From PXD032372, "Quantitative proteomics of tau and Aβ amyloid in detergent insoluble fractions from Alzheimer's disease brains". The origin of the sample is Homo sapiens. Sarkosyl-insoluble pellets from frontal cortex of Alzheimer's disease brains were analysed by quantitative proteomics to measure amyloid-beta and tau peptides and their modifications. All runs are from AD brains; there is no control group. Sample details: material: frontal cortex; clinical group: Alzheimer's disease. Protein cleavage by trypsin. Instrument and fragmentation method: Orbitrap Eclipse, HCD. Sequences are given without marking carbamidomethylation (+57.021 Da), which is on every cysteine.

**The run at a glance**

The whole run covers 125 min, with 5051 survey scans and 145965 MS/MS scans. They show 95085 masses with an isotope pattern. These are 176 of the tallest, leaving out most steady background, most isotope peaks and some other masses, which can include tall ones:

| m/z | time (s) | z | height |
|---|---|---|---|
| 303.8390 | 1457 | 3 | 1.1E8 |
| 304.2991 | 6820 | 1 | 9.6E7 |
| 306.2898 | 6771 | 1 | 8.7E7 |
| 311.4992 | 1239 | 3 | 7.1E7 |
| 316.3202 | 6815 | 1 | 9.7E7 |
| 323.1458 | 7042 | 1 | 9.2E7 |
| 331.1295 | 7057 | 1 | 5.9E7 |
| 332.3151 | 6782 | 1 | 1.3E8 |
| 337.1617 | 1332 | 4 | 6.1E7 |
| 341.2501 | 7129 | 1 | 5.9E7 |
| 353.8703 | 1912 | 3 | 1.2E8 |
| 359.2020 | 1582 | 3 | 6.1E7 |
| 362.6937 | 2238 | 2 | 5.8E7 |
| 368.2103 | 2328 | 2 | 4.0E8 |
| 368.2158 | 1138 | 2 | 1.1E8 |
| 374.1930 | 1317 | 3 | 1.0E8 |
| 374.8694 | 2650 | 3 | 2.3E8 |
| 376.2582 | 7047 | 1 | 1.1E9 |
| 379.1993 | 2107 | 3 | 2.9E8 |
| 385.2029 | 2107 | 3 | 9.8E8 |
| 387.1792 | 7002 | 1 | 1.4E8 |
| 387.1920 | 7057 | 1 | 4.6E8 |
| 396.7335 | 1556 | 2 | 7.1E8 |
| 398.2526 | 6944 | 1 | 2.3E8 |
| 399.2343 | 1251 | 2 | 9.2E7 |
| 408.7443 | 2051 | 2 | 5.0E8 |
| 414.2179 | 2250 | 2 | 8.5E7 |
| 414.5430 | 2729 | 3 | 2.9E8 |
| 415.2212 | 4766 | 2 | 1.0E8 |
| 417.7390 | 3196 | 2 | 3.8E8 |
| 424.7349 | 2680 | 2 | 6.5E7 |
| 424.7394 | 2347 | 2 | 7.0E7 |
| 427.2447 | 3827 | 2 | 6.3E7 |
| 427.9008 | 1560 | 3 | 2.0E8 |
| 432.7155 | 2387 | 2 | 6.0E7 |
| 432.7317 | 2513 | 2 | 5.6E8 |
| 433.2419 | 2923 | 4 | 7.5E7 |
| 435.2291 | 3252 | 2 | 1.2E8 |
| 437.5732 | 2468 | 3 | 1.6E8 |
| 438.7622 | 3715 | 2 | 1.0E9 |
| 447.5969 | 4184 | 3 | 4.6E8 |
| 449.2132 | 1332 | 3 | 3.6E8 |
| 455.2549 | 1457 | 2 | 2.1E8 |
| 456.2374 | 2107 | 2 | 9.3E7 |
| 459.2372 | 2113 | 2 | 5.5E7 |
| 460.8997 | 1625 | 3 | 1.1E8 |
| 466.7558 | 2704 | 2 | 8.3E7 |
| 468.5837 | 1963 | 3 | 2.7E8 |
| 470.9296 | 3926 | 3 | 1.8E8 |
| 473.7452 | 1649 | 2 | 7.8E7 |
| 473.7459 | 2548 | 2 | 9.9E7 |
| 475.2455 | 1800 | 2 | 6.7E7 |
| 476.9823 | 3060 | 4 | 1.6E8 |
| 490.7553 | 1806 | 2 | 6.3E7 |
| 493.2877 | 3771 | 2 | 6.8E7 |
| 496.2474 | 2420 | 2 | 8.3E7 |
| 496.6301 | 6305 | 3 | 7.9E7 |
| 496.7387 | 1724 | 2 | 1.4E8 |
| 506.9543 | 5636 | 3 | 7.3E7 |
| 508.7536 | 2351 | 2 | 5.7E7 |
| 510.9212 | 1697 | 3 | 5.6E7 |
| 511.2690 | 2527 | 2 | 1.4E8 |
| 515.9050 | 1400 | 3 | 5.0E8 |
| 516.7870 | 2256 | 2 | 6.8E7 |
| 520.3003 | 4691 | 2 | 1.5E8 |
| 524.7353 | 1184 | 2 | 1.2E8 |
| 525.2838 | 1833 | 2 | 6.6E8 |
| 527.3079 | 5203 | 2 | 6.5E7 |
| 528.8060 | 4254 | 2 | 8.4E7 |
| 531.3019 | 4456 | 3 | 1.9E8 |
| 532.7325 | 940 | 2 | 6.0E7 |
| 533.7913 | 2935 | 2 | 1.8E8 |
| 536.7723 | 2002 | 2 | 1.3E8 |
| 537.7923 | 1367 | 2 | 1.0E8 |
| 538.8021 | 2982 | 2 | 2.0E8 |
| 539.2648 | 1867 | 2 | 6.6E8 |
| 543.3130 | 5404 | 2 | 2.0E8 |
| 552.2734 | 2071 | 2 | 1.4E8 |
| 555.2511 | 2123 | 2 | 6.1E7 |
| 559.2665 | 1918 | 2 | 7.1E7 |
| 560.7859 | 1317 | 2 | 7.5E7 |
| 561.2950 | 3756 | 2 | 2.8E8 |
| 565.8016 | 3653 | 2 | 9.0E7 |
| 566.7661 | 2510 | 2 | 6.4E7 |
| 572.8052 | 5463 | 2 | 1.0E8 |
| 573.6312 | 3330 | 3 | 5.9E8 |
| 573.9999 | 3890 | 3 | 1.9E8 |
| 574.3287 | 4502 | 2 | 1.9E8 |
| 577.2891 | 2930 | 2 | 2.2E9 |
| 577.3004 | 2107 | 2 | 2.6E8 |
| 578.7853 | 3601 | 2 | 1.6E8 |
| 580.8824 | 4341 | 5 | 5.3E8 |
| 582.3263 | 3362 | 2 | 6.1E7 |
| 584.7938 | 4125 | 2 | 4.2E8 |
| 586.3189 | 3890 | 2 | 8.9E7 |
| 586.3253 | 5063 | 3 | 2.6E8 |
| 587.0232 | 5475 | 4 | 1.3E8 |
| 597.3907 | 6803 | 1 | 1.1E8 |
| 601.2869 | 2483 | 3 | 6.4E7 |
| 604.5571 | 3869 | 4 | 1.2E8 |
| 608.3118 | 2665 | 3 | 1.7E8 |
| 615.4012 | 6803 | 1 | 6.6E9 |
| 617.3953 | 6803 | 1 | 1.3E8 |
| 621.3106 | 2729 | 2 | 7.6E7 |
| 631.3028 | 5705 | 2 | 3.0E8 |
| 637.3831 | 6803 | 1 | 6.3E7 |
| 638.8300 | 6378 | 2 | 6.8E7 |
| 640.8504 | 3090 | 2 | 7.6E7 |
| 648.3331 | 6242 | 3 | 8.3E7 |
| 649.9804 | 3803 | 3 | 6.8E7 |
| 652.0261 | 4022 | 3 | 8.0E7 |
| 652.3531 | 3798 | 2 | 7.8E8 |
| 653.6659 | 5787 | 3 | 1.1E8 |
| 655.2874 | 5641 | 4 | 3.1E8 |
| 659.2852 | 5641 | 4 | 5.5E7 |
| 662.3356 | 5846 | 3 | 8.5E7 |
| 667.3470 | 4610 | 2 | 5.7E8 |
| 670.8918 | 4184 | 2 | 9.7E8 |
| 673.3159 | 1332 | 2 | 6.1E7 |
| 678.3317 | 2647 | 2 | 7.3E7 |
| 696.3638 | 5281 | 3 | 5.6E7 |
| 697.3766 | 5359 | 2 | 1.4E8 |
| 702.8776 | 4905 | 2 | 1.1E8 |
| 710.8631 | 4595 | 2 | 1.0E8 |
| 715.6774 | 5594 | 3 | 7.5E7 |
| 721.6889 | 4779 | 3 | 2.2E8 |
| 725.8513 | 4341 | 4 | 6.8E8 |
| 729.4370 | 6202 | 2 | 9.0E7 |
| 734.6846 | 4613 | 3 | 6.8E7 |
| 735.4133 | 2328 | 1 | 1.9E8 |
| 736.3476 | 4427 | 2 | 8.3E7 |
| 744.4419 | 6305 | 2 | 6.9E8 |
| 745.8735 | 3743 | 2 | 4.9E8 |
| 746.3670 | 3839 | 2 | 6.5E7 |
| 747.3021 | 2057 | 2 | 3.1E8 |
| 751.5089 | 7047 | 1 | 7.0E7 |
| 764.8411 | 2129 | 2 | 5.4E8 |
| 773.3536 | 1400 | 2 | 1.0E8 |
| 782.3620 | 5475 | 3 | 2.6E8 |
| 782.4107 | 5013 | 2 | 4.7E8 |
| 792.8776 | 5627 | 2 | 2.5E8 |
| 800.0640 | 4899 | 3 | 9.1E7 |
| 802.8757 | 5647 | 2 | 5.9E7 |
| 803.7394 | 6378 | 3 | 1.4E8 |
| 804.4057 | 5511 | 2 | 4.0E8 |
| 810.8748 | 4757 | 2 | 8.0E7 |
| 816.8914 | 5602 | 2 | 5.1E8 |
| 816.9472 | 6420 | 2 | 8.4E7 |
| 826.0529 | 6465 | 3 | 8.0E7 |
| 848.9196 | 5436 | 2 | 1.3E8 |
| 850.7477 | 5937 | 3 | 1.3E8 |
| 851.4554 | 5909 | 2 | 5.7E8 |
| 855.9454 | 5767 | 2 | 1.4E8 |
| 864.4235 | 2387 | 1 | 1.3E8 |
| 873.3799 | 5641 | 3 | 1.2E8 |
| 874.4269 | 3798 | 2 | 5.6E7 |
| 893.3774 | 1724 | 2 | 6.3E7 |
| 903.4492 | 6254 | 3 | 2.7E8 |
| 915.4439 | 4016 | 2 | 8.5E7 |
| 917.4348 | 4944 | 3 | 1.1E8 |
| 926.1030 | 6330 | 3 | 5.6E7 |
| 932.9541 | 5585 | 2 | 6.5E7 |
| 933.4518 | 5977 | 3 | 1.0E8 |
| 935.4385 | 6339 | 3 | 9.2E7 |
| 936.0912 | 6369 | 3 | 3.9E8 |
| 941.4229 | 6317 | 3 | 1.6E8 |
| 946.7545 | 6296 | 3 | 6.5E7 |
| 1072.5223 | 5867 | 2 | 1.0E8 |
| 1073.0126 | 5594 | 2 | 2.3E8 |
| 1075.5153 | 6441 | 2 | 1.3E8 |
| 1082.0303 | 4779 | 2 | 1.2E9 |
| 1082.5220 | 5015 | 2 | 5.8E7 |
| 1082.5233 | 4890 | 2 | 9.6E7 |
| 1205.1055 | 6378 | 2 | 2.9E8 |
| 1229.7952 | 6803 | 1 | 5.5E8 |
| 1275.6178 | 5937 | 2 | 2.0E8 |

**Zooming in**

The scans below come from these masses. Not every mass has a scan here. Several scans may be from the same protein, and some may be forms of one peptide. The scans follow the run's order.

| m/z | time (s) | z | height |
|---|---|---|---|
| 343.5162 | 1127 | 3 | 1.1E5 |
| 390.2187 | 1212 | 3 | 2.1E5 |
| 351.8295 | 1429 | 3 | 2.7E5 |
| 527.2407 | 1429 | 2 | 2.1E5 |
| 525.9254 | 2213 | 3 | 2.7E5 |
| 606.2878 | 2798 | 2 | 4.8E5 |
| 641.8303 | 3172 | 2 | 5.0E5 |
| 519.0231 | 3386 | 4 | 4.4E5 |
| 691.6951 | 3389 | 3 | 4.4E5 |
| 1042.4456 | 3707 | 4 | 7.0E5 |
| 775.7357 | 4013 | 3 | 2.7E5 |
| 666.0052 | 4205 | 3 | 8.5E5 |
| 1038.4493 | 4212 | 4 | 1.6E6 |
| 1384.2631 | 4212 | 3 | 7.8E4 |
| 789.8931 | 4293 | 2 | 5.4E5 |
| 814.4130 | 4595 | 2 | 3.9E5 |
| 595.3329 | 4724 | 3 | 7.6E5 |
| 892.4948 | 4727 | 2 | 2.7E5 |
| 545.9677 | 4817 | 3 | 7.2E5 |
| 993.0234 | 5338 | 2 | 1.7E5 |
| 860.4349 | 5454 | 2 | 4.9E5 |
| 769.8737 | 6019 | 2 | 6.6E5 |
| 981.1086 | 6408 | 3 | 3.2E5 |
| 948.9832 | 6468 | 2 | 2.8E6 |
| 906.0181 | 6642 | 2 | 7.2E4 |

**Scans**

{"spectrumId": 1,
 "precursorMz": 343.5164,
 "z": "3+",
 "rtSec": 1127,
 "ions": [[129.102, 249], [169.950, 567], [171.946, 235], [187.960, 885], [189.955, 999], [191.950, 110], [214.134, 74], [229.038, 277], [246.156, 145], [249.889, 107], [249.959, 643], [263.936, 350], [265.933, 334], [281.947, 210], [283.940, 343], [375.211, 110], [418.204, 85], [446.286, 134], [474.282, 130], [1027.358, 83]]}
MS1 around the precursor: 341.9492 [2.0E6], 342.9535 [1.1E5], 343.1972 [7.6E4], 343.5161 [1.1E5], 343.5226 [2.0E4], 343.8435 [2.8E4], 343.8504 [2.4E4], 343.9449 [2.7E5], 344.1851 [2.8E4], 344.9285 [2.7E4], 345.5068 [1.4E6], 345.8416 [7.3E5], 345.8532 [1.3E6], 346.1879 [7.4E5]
Interpreted peaks: y2 (246.156) | b3 (375.211) | y4 (418.204) | a4 (446.286) | b4 (474.282)
Best match: RFAVHGDAR, 0.90

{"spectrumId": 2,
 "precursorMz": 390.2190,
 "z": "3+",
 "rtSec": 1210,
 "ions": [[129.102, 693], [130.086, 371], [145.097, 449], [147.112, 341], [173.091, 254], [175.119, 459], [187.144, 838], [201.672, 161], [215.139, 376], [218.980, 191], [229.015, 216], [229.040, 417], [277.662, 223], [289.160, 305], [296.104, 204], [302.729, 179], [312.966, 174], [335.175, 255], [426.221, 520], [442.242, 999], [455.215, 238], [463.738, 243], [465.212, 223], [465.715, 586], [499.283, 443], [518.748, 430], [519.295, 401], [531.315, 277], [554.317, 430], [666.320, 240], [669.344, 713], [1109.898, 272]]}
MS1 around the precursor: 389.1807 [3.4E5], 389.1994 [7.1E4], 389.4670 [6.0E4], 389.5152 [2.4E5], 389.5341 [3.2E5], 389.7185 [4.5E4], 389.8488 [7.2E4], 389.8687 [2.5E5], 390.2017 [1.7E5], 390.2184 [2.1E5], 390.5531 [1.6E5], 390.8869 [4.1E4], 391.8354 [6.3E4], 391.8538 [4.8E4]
Interpreted peaks: a2 (145.097) | b2 (173.091) | y1 (175.119) | y4++ (277.662) | y2 (289.160) | y5++ (335.175) | y3 (426.221) | y7++ (442.242) | y4 (554.317) | y5 (669.344)
Best match: ATLTIDKHNR, 0.99

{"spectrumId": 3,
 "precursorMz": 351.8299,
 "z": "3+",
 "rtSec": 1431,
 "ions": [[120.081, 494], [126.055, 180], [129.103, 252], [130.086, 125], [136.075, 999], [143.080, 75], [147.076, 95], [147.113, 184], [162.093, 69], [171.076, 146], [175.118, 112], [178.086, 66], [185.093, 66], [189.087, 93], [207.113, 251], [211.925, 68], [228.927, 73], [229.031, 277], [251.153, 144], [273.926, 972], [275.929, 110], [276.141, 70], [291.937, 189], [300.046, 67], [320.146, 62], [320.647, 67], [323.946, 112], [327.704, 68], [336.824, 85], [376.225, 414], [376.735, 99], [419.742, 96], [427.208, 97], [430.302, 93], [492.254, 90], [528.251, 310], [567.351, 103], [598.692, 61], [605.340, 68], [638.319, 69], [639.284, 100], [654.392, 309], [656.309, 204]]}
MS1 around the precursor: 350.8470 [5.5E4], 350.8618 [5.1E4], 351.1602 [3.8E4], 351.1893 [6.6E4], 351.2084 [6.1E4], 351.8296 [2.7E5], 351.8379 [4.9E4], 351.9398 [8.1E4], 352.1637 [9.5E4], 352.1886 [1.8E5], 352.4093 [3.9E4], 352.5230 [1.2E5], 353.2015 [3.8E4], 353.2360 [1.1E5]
Interpreted peaks: immonium F (120.081) | immonium Y (136.075) | y1 (175.118) | y5-NH3++ (320.146) | y3 (427.208) | y4 (528.251) | y5-NH3 (639.284) | y5 (656.309)
Best match: YSFQTHDR, 0.95

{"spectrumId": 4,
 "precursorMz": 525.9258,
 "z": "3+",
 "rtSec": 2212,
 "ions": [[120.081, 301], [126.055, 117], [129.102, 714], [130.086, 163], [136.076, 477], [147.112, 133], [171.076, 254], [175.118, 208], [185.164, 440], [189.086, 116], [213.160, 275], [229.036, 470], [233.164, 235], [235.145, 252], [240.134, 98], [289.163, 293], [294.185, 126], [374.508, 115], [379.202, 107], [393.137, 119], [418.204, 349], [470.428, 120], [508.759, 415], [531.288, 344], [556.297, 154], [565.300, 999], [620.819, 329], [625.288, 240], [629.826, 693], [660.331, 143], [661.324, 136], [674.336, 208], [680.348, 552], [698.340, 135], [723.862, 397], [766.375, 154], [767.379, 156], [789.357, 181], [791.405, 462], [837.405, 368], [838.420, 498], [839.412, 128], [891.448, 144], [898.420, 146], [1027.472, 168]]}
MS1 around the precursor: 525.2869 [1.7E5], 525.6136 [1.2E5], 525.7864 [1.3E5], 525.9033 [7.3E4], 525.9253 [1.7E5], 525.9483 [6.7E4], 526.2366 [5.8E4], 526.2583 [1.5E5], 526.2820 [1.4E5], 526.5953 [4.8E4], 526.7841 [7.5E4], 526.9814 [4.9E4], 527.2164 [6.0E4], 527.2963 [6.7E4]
Interpreted peaks: y1 (175.118) | a2 (189.086) | y2 (289.163) | y3 (418.204) | y8++ (508.759) | y4 (531.288) | y9-H2O++ (556.297) | y9++ (565.300) | y10-H2O++ (620.819) | y10++ (629.826) | y5 (660.331) | y11++ (680.348) | b6-H2O (698.340) | y12++ (723.862) | b8-H2O (898.420) | b9-H2O (1027.472)
Best match: ESTELRAEEIENR, 0.99

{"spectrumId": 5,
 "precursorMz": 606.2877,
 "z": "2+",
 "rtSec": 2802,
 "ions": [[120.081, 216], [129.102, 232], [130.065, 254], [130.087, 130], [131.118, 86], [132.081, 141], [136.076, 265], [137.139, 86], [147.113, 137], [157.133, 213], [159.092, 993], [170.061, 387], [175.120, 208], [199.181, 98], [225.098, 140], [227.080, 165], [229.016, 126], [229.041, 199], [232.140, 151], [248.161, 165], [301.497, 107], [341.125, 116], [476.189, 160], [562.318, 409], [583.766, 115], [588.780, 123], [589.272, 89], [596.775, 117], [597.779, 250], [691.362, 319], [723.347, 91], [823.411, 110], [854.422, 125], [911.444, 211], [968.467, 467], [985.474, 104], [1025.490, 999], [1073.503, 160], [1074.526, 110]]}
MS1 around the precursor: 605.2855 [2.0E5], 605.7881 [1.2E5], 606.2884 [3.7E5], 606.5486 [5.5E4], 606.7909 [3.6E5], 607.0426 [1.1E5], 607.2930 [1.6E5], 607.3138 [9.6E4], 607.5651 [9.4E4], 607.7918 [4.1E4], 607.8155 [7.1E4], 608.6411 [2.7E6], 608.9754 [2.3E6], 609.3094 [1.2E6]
Interpreted peaks: y1-H2O (129.102) | y1-NH3 (130.087) | immonium Y (136.076) | y1 (147.113) | immonium W (159.092) | y2 (248.161) | y6 (562.318) | parent-NH3++ (597.779) | y7 (691.362) | y8 (854.422) | y9 (911.444) | y10 (968.467) | y11 (1025.490)
Best match: WGGGYEGGSLTK, 0.99

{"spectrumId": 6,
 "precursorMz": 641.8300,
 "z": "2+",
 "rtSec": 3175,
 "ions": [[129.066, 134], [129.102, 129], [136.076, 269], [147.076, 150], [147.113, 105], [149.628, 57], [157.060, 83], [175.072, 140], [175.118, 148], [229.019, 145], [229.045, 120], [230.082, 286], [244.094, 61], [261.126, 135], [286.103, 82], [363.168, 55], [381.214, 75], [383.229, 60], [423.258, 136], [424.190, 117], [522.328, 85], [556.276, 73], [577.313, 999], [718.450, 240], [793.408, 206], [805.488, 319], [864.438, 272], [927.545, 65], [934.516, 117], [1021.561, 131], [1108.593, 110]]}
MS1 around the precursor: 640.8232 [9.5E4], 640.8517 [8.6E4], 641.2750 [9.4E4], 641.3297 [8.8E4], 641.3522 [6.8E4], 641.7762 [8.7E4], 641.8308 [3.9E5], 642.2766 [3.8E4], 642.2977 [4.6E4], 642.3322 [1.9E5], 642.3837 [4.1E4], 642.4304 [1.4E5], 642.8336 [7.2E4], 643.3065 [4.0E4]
Interpreted peaks: y1-H2O (129.102) | immonium Y (136.076) | a2 (147.076) | y1 (147.113) | b2-H2O (157.060) | b2 (175.072) | b3-H2O (244.094) | SPVV internal (383.229) | y3 (423.258) | y4 (522.328) | y6 (718.450) | y7 (805.488) | y8 (934.516) | y9 (1021.561) | y10 (1108.593)
Best match: SSSSESPVVYLK, 0.99

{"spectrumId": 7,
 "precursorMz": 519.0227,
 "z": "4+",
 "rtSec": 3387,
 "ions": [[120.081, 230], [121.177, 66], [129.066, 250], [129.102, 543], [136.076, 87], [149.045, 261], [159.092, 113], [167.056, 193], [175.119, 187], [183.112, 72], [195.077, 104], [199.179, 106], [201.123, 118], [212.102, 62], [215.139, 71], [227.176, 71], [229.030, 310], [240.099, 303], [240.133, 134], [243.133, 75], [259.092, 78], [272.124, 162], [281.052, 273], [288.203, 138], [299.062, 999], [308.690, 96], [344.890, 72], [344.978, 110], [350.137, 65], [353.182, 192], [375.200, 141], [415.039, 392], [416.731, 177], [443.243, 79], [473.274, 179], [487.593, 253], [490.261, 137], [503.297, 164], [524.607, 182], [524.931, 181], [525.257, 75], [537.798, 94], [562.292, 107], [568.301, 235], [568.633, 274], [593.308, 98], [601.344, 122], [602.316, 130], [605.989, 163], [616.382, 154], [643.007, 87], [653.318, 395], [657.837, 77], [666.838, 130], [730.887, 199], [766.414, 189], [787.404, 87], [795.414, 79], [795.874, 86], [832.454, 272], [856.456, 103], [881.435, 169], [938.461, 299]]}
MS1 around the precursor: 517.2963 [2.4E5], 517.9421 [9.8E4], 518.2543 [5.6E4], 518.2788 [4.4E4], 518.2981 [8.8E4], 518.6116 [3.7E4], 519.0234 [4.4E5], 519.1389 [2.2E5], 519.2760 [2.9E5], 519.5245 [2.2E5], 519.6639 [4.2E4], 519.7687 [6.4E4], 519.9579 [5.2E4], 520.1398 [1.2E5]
Interpreted peaks: y1 (175.119) | b2-H2O (240.099) | y5++ (308.690) | b3-H2O (353.182) | y3 (375.200) | y7++ (416.731) | y8++ (473.274) | y12+++ (487.593) | y4 (503.297) | y9++ (537.798) | y14+++ (568.301) | y14+++ M+1 (568.633) | y10-H2O++ (593.308) | y10++ (602.316) | y15+++ (605.989) | y5 (616.382) | y11-H2O++ (657.837) | y11++ (666.838) | y12++ (730.887) | y13++ (795.414) | y7 (832.454)
Best match: EQLLEKEEEISELKAER, 0.99

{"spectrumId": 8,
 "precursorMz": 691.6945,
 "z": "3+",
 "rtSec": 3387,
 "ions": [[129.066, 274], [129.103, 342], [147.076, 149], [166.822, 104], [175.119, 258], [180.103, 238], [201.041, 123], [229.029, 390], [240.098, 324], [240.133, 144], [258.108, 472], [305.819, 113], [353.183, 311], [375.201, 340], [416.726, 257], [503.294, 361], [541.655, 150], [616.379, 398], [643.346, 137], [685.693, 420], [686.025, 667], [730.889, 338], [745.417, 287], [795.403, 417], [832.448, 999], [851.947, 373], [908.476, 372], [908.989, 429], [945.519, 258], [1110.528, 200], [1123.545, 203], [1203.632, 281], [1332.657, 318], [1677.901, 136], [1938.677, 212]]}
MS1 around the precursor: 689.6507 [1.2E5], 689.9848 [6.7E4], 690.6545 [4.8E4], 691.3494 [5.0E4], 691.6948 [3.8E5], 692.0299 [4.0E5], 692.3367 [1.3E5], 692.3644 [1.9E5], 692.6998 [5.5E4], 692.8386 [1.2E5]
The same neutral mass as scan 7, in a different charge state and at about the same time. Shared peaks include that scan's y1, y3, y4, y5, y7, y7++, y12++ and y13++.
Interpreted peaks: y1 (175.119) | b2-H2O (240.098) | b2 (258.108) | b3-H2O (353.183) | y3 (375.201) | y7++ (416.726) | y4 (503.294) | y5 (616.379) | parent-H2O+++ (685.693) | parent-NH3+++ (686.025) | y12++ (730.889) | y6 (745.417) | y13++ (795.403) | y7 (832.448) | y14++ (851.947) | y15++ (908.476) | y8 (945.519) | b9-H2O (1110.528) | y10 (1203.632) | y11 (1332.657)
Best match: EQLLEKEEEISELKAER, 0.99

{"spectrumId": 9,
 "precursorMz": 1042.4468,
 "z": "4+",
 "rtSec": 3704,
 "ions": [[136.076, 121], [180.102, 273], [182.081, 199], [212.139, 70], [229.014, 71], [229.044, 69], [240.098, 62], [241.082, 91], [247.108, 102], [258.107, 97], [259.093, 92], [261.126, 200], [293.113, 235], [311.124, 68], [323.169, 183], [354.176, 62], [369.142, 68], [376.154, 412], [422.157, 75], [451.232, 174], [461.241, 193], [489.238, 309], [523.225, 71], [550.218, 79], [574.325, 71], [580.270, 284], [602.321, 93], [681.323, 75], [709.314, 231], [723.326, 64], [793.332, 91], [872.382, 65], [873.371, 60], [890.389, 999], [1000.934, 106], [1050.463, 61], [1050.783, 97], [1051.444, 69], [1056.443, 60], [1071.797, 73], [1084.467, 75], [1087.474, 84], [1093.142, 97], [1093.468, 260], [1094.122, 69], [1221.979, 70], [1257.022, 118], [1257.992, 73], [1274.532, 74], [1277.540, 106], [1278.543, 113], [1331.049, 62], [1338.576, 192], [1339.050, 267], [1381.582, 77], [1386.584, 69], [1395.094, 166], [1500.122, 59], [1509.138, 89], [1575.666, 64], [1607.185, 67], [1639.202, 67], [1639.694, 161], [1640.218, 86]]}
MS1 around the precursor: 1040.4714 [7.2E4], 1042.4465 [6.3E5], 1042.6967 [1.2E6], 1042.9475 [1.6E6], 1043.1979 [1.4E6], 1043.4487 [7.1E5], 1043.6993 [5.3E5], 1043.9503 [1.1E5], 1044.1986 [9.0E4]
Interpreted peaks: immonium Y (136.076) | y1 (182.081) | EQ-H2O internal (240.098) | EE-H2O internal (241.082) | EQ internal (258.107) | EE internal (259.093) | b2 (261.126) | y2-H2O (293.113) | y2 (311.124) | QPP internal (323.169) | QQP internal (354.176) | b3 (376.154) | y3-H2O (422.157) | QQPP internal (451.232) | a4 (461.241) | b4 (489.238) | HEQQ internal (523.225) | y4-H2O (550.218) | a5 (574.325) | PPQQE internal (580.270) | b5 (602.321) | PPQQEE internal (709.314) | y6 (793.332) | y7-H2O (872.382) | y7-NH3 (873.371) | y7 (890.389) | b17++ (1000.934) | b27+++ (1050.463) | b28+++ (1093.142) | b28+++ M+1 (1093.468) | b22++ (1278.543) | b28++ (1639.202) | b28++ M+1 (1639.694)
Best match: LM(ox)DILYASEEHEGHTEEPEAEEQAHEQQPPQQEEY, 0.90

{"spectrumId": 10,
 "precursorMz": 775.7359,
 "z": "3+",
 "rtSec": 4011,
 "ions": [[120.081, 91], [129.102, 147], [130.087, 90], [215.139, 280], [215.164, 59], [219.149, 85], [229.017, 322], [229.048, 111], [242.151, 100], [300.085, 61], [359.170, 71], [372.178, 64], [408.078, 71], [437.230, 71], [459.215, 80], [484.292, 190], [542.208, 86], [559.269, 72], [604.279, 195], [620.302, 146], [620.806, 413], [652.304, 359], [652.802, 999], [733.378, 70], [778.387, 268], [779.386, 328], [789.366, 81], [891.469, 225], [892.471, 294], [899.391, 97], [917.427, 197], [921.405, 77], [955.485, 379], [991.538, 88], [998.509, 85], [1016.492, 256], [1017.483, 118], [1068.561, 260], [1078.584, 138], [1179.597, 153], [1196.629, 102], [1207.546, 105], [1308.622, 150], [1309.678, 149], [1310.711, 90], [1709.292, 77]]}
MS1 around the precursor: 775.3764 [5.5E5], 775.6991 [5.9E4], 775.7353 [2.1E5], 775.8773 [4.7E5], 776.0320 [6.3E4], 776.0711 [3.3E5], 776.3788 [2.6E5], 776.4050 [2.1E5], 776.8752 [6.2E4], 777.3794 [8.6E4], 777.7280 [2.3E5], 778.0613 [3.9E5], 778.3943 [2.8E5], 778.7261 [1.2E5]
Interpreted peaks: y1-H2O (129.102) | y1-NH3 (130.087) | b8++ (459.215) | y4 (484.292) | b5 (559.269) | b11-NH3++ (620.806) | b7 (789.366) | b8 (917.427) | y8 (955.485) | b9 (1016.492) | y9 (1068.561) | y10-NH3 (1179.597) | y10 (1196.629)
Best match: SDKDLETQVIQLN(deam)EQVHSLK, 0.65; else SDKDLETQVIQLNEQ(deam)VHSLK, 0.20
Too few site-determining ions to place the modification firmly.

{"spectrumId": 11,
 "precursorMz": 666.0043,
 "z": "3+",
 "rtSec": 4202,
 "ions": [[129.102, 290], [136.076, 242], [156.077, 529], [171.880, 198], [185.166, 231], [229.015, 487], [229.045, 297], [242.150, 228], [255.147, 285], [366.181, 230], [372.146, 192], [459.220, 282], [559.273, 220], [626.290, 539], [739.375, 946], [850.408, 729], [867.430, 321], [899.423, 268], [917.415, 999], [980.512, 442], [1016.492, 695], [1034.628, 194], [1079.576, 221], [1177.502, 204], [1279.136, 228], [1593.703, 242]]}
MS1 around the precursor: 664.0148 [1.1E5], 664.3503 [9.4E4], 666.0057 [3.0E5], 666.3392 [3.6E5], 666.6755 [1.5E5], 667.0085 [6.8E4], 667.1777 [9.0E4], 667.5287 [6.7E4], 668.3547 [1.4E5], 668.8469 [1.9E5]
Interpreted peaks: y1 (156.077) | IQ internal (242.150) | y2 (255.147) | y3-NH3 (366.181) | b8++ (459.220) | b5 (559.273) | y5 (626.290) | y6 (739.375) | y7-NH3 (850.408) | y7 (867.430) | b8-H2O (899.423) | b8 (917.415) | y8 (980.512) | b9 (1016.492) | y9 (1079.576)
Best match: SDKDLETQVIQLNEQVH, 0.99

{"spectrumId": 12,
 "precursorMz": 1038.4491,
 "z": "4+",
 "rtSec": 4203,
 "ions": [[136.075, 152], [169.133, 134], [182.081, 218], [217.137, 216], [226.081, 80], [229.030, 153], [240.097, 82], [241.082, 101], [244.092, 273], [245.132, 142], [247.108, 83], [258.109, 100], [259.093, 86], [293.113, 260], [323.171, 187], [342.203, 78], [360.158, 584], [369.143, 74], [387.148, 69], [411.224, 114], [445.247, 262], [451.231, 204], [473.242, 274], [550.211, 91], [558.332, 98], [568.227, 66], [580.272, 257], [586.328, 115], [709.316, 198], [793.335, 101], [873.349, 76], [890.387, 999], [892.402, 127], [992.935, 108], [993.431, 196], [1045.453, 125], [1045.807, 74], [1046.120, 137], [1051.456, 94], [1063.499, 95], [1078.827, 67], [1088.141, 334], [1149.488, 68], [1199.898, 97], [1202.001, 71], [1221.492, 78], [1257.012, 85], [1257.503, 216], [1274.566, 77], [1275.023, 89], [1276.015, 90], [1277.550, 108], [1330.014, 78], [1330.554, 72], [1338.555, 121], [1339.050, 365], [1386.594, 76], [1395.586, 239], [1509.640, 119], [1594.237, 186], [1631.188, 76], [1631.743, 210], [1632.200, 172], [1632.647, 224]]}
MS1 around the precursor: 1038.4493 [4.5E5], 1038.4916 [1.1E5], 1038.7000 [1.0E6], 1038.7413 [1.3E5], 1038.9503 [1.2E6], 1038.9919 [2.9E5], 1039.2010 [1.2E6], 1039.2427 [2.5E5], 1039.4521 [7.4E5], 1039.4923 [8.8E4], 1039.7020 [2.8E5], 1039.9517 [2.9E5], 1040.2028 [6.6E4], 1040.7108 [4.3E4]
Compared with scan 9, this peptide measures about 15.99 Da lighter. Recurring here: that scan's y1, y6 and y7. Shifted by that mass, divided by the ion's charge: scan 9's b2 to 245.132, b3 to 360.158, b4 to 473.242, b5 to 586.328, b17++ to 992.935.
Interpreted peaks: immonium Y (136.075) | y1 (182.081) | a2 (217.137) | b2 (245.132) | y2-H2O (293.113) | QPP internal (323.171) | DIL internal (342.203) | b3 (360.158) | EEQ-H2O internal (369.143) | EEQ internal (387.148) | a4 (445.247) | QQPP internal (451.231) | b4 (473.242) | y4-H2O (550.211) | a5 (558.332) | y4 (568.227) | PPQQE internal (580.272) | b5 (586.328) | PPQQEE internal (709.316) | y6 (793.335) | y7 (890.387) | b17++ (992.935) | b17++ M+1 (993.431) | y11-NH3 (1395.586) | b28++ (1631.188)
Best match: LMDILYASEEHEGHTEEPEAEEQAHEQQPPQQEEY, 0.90

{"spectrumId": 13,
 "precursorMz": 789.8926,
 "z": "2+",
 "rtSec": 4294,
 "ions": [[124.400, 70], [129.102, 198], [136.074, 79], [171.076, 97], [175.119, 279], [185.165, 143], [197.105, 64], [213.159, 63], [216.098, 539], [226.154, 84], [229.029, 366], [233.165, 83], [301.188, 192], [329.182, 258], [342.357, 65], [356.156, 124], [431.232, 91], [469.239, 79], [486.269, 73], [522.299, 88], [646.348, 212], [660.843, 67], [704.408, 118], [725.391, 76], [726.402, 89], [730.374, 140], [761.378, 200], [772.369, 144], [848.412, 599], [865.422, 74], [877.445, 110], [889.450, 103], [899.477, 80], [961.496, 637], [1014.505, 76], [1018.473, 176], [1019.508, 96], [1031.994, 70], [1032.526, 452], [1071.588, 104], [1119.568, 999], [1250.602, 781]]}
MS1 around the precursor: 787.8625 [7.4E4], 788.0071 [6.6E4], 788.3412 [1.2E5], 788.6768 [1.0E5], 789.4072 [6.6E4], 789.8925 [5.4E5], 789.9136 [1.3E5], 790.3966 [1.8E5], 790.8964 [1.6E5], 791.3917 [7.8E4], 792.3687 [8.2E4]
Interpreted peaks: y1 (175.119) | b3 (216.098) | a4 (301.188) | b4 (329.182) | y5 (646.348) | y6 (761.378) | y7 (848.412) | y8 (961.496) | y9 (1032.526) | y10 (1119.568) | y11 (1250.602)
Best match: SGAIMSALSDTEIQR, 0.99

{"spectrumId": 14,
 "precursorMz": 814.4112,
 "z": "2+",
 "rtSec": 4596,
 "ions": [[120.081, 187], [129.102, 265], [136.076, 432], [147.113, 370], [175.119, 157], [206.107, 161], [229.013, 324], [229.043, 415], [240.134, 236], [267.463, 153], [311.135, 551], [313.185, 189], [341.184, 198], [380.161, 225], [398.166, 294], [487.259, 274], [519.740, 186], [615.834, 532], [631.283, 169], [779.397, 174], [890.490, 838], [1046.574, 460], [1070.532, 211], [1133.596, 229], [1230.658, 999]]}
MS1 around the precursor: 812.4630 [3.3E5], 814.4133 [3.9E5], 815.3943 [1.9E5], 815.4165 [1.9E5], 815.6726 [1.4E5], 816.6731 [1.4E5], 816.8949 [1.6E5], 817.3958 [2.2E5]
Interpreted peaks: y1-H2O (129.102) | y1 (147.113) | b3 (311.135) | PSGV internal (341.184) | b4-H2O (380.161) | b4 (398.166) | y12++ (615.834) | y8 (890.490) | y10 (1046.574) | y11 (1133.596) | y12 (1230.658)
Best match: (pyro)-QAQSPSGVSSEVEVLK, 0.90

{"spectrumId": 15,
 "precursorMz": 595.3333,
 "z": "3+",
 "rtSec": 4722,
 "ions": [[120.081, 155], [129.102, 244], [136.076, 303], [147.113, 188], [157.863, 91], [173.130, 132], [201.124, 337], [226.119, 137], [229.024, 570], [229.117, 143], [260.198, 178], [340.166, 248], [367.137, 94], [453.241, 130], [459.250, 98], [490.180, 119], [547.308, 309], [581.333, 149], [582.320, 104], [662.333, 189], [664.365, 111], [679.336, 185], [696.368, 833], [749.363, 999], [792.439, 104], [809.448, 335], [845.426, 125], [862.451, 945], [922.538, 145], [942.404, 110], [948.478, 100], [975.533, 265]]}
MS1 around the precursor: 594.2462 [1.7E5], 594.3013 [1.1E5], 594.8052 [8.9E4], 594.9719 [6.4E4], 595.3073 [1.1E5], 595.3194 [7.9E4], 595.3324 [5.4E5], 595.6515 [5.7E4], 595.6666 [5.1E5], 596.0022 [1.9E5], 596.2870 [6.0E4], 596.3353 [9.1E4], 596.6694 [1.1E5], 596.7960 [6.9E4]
Interpreted peaks: y1-H2O (129.102) | y1 (147.113) | a2 (201.124) | PQ internal (226.119) | b2 (229.117) | y2 (260.198) | PQNL internal (453.241) | y5 (547.308) | b5 (582.320) | y6 (662.333) | b6-NH3 (679.336) | b6 (696.368) | y7 (749.363) | b7-NH3 (792.439) | b7 (809.448) | y8-NH3 (845.426) | y8 (862.451) | b8 (922.538) | y9 (975.533)
Best match: DLKPQNLLISDTGELK, 0.99

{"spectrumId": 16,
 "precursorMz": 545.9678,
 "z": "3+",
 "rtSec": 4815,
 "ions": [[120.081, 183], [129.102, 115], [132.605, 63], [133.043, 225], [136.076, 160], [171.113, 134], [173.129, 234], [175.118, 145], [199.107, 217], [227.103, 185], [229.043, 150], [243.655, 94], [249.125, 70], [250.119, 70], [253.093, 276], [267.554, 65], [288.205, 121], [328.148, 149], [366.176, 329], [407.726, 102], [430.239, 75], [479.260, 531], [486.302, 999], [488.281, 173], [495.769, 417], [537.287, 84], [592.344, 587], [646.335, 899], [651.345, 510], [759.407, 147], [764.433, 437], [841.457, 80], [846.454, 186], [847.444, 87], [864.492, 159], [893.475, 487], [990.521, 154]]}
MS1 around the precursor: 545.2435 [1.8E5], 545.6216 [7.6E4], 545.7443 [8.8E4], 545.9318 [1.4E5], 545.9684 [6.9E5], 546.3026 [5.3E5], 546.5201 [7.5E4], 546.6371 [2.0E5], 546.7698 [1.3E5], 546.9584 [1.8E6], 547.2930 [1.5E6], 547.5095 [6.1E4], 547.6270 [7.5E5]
Interpreted peaks: immonium C(cam) (133.043) | PT-CO internal (171.113) | y1 (175.118) | PT internal (199.107) | y4++ (243.655) | b2 (253.093) | b3 (366.176) | b8-H2O++ (430.239) | b4 (479.260) | y4 (486.302) | b5 (592.344) | y5 (646.335) | y7 (846.454)
Best match: DHILLPTSICPITR, 0.99

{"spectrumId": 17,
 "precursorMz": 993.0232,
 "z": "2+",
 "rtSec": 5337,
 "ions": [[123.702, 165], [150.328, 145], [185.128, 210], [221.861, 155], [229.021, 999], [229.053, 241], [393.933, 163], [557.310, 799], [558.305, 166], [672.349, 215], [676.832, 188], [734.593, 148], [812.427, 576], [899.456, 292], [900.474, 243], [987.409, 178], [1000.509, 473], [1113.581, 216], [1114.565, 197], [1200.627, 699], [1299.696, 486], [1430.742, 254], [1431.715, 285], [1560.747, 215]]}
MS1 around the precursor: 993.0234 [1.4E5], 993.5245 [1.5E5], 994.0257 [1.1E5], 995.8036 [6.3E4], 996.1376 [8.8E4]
Interpreted peaks: b2 (185.128) | y5 (557.310) | y8 (812.427) | y9 (899.456) | y10 (1000.509) | y11 (1113.581) | y12 (1200.627) | y13 (1299.696) | y14 (1430.742)
Best match: LAIQEMVSLTSPSAPPTSR, 0.99

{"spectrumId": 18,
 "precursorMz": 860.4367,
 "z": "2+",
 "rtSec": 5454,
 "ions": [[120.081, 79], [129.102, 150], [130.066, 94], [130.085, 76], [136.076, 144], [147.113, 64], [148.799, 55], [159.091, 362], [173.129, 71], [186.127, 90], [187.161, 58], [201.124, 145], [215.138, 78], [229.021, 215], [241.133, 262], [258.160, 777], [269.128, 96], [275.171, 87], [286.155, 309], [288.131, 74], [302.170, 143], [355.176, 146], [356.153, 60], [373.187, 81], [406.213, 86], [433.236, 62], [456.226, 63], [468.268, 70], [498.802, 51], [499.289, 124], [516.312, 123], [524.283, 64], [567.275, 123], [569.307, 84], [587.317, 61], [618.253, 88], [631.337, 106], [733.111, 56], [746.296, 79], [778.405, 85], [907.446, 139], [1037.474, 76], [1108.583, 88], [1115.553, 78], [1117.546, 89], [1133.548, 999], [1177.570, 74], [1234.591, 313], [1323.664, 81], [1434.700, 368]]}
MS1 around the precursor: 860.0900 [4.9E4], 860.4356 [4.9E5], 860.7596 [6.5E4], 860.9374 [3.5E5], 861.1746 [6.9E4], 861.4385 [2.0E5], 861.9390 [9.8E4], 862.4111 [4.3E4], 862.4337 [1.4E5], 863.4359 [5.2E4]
Interpreted peaks: immonium F (120.081) | y1-H2O (129.102) | y1-NH3 (130.085) | y1 (147.113) | immonium W (159.091) | SL-CO internal (173.129) | SL internal (201.124) | LT internal (215.138) | a2 (258.160) | y2 (275.171) | b2 (286.155) | SLT internal (302.170) | b3-H2O (355.176) | b3 (373.187) | y4-NH3 (499.289) | y4 (516.312) | y9++ (567.275) | b5-H2O (569.307) | b5 (587.317) | y5 (631.337) | PEEFDQ internal (746.296) | y6 (778.405) | y7 (907.446) | y9 (1133.548) | y10 (1234.591) | y12 (1434.700)
Best match: WVSLTPEEFDQLQK, 0.99

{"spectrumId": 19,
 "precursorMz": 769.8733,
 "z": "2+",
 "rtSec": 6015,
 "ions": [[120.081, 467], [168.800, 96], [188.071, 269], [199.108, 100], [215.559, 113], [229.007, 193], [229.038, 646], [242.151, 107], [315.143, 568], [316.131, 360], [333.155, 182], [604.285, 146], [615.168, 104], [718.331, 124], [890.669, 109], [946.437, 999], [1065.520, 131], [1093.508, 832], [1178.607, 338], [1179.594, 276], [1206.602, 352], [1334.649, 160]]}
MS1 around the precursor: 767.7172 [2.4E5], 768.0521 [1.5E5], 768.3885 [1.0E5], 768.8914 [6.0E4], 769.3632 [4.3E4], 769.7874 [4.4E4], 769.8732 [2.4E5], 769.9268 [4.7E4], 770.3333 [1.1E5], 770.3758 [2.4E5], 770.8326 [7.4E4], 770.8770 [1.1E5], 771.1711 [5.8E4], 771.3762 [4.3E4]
Interpreted peaks: immonium F (120.081) | IQ internal (242.151) | y2-H2O (315.143) | y2-NH3 (316.131) | y2 (333.155) | b5 (604.285) | b6 (718.331) | b8 (946.437) | a9 (1065.520) | b9 (1093.508) | b10 (1206.602) | b11 (1334.649)
Best match: GRFQDNLDFIQW, 0.99

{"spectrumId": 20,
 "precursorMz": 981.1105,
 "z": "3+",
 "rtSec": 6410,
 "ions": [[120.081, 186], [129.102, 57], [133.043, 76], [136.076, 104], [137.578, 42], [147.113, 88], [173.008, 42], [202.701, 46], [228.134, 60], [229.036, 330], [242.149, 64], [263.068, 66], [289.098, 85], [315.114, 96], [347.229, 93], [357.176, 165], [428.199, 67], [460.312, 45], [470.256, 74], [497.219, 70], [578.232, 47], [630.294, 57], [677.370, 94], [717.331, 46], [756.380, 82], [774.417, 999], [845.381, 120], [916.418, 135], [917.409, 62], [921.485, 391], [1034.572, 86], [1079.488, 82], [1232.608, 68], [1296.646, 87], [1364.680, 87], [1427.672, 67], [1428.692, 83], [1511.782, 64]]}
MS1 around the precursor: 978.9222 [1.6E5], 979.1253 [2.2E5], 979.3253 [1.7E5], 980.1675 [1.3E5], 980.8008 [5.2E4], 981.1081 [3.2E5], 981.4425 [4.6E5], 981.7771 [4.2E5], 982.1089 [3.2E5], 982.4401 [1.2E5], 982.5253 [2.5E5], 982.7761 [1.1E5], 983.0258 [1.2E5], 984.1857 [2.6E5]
Interpreted peaks: immonium F (120.081) | y1-H2O (129.102) | immonium C(cam) (133.043) | immonium Y (136.076) | y1 (147.113) | QL internal (242.149) | DM(ox) internal (263.068) | CQ internal (289.098) | PGC internal (315.114) | y3 (347.229) | b3 (357.176) | PGCI internal (428.199) | y4 (460.312) | b4 (470.256) | b5 (630.294) | y6 (677.370) | b6 (717.331) | y7 (774.417) | b8 (845.381) | b9 (916.418) | y8 (921.485) | y9 (1034.572) | b10 (1079.488) | y11 (1296.646) | y12 (1427.672)
Best match: VEQLCSGAAYCQFMDM(ox)LFPGCISLK, 0.80; else VEQLCSGAAYCQFM(ox)DMLFPGCISLK, 0.15
Too few site-determining ions to place the modification firmly.

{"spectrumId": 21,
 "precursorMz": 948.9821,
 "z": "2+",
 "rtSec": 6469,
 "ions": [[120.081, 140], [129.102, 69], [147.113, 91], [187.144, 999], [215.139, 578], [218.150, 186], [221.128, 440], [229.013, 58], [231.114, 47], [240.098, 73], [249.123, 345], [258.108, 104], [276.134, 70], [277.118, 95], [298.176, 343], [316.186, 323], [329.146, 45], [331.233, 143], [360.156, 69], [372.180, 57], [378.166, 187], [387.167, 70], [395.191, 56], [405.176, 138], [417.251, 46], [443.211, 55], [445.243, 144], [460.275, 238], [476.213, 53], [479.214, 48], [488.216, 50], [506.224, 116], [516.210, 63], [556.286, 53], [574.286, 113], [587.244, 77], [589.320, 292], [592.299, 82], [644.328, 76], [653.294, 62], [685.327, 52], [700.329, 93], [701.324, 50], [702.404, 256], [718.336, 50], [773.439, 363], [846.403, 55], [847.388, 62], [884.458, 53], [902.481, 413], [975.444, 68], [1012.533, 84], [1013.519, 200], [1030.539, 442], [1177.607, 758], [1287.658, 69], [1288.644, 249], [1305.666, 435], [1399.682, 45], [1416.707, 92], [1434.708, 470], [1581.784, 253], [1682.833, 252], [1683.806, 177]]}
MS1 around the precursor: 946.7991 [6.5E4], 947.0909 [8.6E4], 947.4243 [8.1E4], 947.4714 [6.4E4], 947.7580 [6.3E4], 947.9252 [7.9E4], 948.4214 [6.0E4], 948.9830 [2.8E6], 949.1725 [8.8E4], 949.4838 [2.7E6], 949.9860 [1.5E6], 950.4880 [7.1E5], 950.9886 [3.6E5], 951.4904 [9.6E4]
Interpreted peaks: immonium F (120.081) | y1-H2O (129.102) | y1 (147.113) | a2 (187.144) | b2 (215.139) | y2 (218.150) | TF-CO internal (221.128) | TF-H2O internal (231.114) | EQ-H2O internal (240.098) | TF internal (249.123) | EQ internal (258.108) | QF internal (276.134) | FE internal (277.118) | b3-H2O (298.176) | b3 (316.186) | QEA internal (329.146) | y3 (331.233) | TFE-H2O internal (360.156) | TFE internal (378.166) | FEQ-H2O internal (387.167) | FEQ internal (405.176) | EALE internal (443.211) | b4-H2O (445.243) | y4 (460.275) | FQEA internal (476.213) | TFEQ internal (506.224) | b5-H2O (574.286) | y5 (589.320) | b5 (592.299) | y11-H2O++ (644.328) | y6 (702.404) | y7 (773.439) | y8 (902.481) | y9-H2O (1012.533) | y9-NH3 (1013.519) | y9 (1030.539) | y10 (1177.607) | y11-H2O (1287.658) | y11-NH3 (1288.644) | y11 (1305.666) | y12-H2O (1416.707) | y12 (1434.708) | y13 (1581.784) | y14 (1682.833)
Best match: TITFEQFQEALEELAK, 0.99

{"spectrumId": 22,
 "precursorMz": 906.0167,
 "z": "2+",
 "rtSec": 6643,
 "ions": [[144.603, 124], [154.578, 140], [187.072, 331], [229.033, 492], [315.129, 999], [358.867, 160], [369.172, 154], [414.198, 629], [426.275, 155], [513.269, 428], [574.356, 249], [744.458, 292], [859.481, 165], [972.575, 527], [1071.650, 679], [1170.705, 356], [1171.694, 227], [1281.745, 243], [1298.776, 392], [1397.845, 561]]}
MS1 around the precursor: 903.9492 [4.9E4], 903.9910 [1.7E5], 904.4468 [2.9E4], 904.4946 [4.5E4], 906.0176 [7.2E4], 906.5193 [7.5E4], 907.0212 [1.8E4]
Interpreted peaks: b2 (187.072) | b3 (315.129) | b4 (414.198) | VVQV internal (426.275) | b5 (513.269) | y5 (574.356) | y7 (744.458) | y8 (859.481) | y9 (972.575) | y10 (1071.650) | y11 (1170.705) | y12-NH3 (1281.745) | y12 (1298.776) | y13 (1397.845)
Best match: DAQVVQVVLDGLSNILK, 0.99

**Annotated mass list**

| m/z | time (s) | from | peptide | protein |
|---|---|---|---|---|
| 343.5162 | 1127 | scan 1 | RFAVHGDAR | TPPP |
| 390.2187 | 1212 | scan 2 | ATLTIDKHNR | SNAP47 |
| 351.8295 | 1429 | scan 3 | YSFQTHDR | AKT1 |
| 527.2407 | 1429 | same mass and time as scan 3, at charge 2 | YSFQTHDR | AKT1 |
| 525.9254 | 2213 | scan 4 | ESTELRAEEIENR | PPFIA2 |
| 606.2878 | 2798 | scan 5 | WGGGYEGGSLTK | DGKG |
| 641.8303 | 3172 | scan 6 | SSSSESPVVYLK | DGKG |
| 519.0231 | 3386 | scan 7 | EQLLEKEEEISELKAER | PPFIA2 |
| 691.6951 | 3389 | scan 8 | EQLLEKEEEISELKAER | PPFIA2 |
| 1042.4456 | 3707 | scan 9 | LM(ox)DILYASEEHEGHTEEPEAEEQAHEQQPPQQEEY | MAPRE2 |
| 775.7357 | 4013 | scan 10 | SDKDLETQVIQLN(deam)EQVHSLK (site uncertain) | MAPRE2 |
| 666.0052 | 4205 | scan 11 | SDKDLETQVIQLNEQVH | MAPRE2 |
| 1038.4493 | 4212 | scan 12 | LMDILYASEEHEGHTEEPEAEEQAHEQQPPQQEEY | MAPRE2 |
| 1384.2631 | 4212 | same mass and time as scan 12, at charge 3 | LMDILYASEEHEGHTEEPEAEEQAHEQQPPQQEEY | MAPRE2 |
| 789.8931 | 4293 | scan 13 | SGAIMSALSDTEIQR | PPFIA2 (or a close relative) |
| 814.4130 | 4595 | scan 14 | (pyro)-QAQSPSGVSSEVEVLK | PPFIA2 (or a close relative) |
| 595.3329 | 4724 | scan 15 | DLKPQNLLISDTGELK | CDK14 |
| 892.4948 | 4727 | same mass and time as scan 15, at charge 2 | DLKPQNLLISDTGELK | CDK14 |
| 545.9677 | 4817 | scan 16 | DHILLPTSICPITR | DGKG |
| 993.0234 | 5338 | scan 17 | LAIQEMVSLTSPSAPPTSR | PPFIA2 (or a close relative) |
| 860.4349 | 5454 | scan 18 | WVSLTPEEFDQLQK | DGKG |
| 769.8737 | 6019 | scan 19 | GRFQDNLDFIQW | MAPRE2 |
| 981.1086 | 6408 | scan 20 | VEQLCSGAAYCQFMDM(ox)LFPGCISLK (site uncertain) | MAPRE2 |
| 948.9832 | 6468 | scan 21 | TITFEQFQEALEELAK | TPPP |
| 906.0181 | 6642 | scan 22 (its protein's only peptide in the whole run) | DAQVVQVVLDGLSNILK | KPNA4 (rests on one peptide) |

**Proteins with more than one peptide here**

- Scans 1 and 21: 2 peptides of Tubulin polymerization-promoting protein (TPPP, O94811). These scans cover residues 57-65 and 110-125 of its 219 residues.
- Scans 4, 7, 8, 13, 14 and 17: 5 peptides of Liprin-alpha-2 (PPFIA2, O75334). These scans cover residues 115-131, 160-175, 672-684, 927-941 and 956-974 of its 1257 residues. 3 of the peptides could also come from a close relative.
- Scans 5, 6, 16 and 18: 4 peptides of Diacylglycerol kinase gamma (DGKG, P49619). These scans cover residues 6-19, 151-162, 390-403 and 531-542 of its 791 residues.
- Scans 9, 10, 11, 12, 19 and 20: 5 peptides of Microtubule-associated protein RP/EB family member 2 (MAPRE2, Q15555). These scans cover residues 78-102, 142-153, 236-255 and 293-327 of its 327 residues.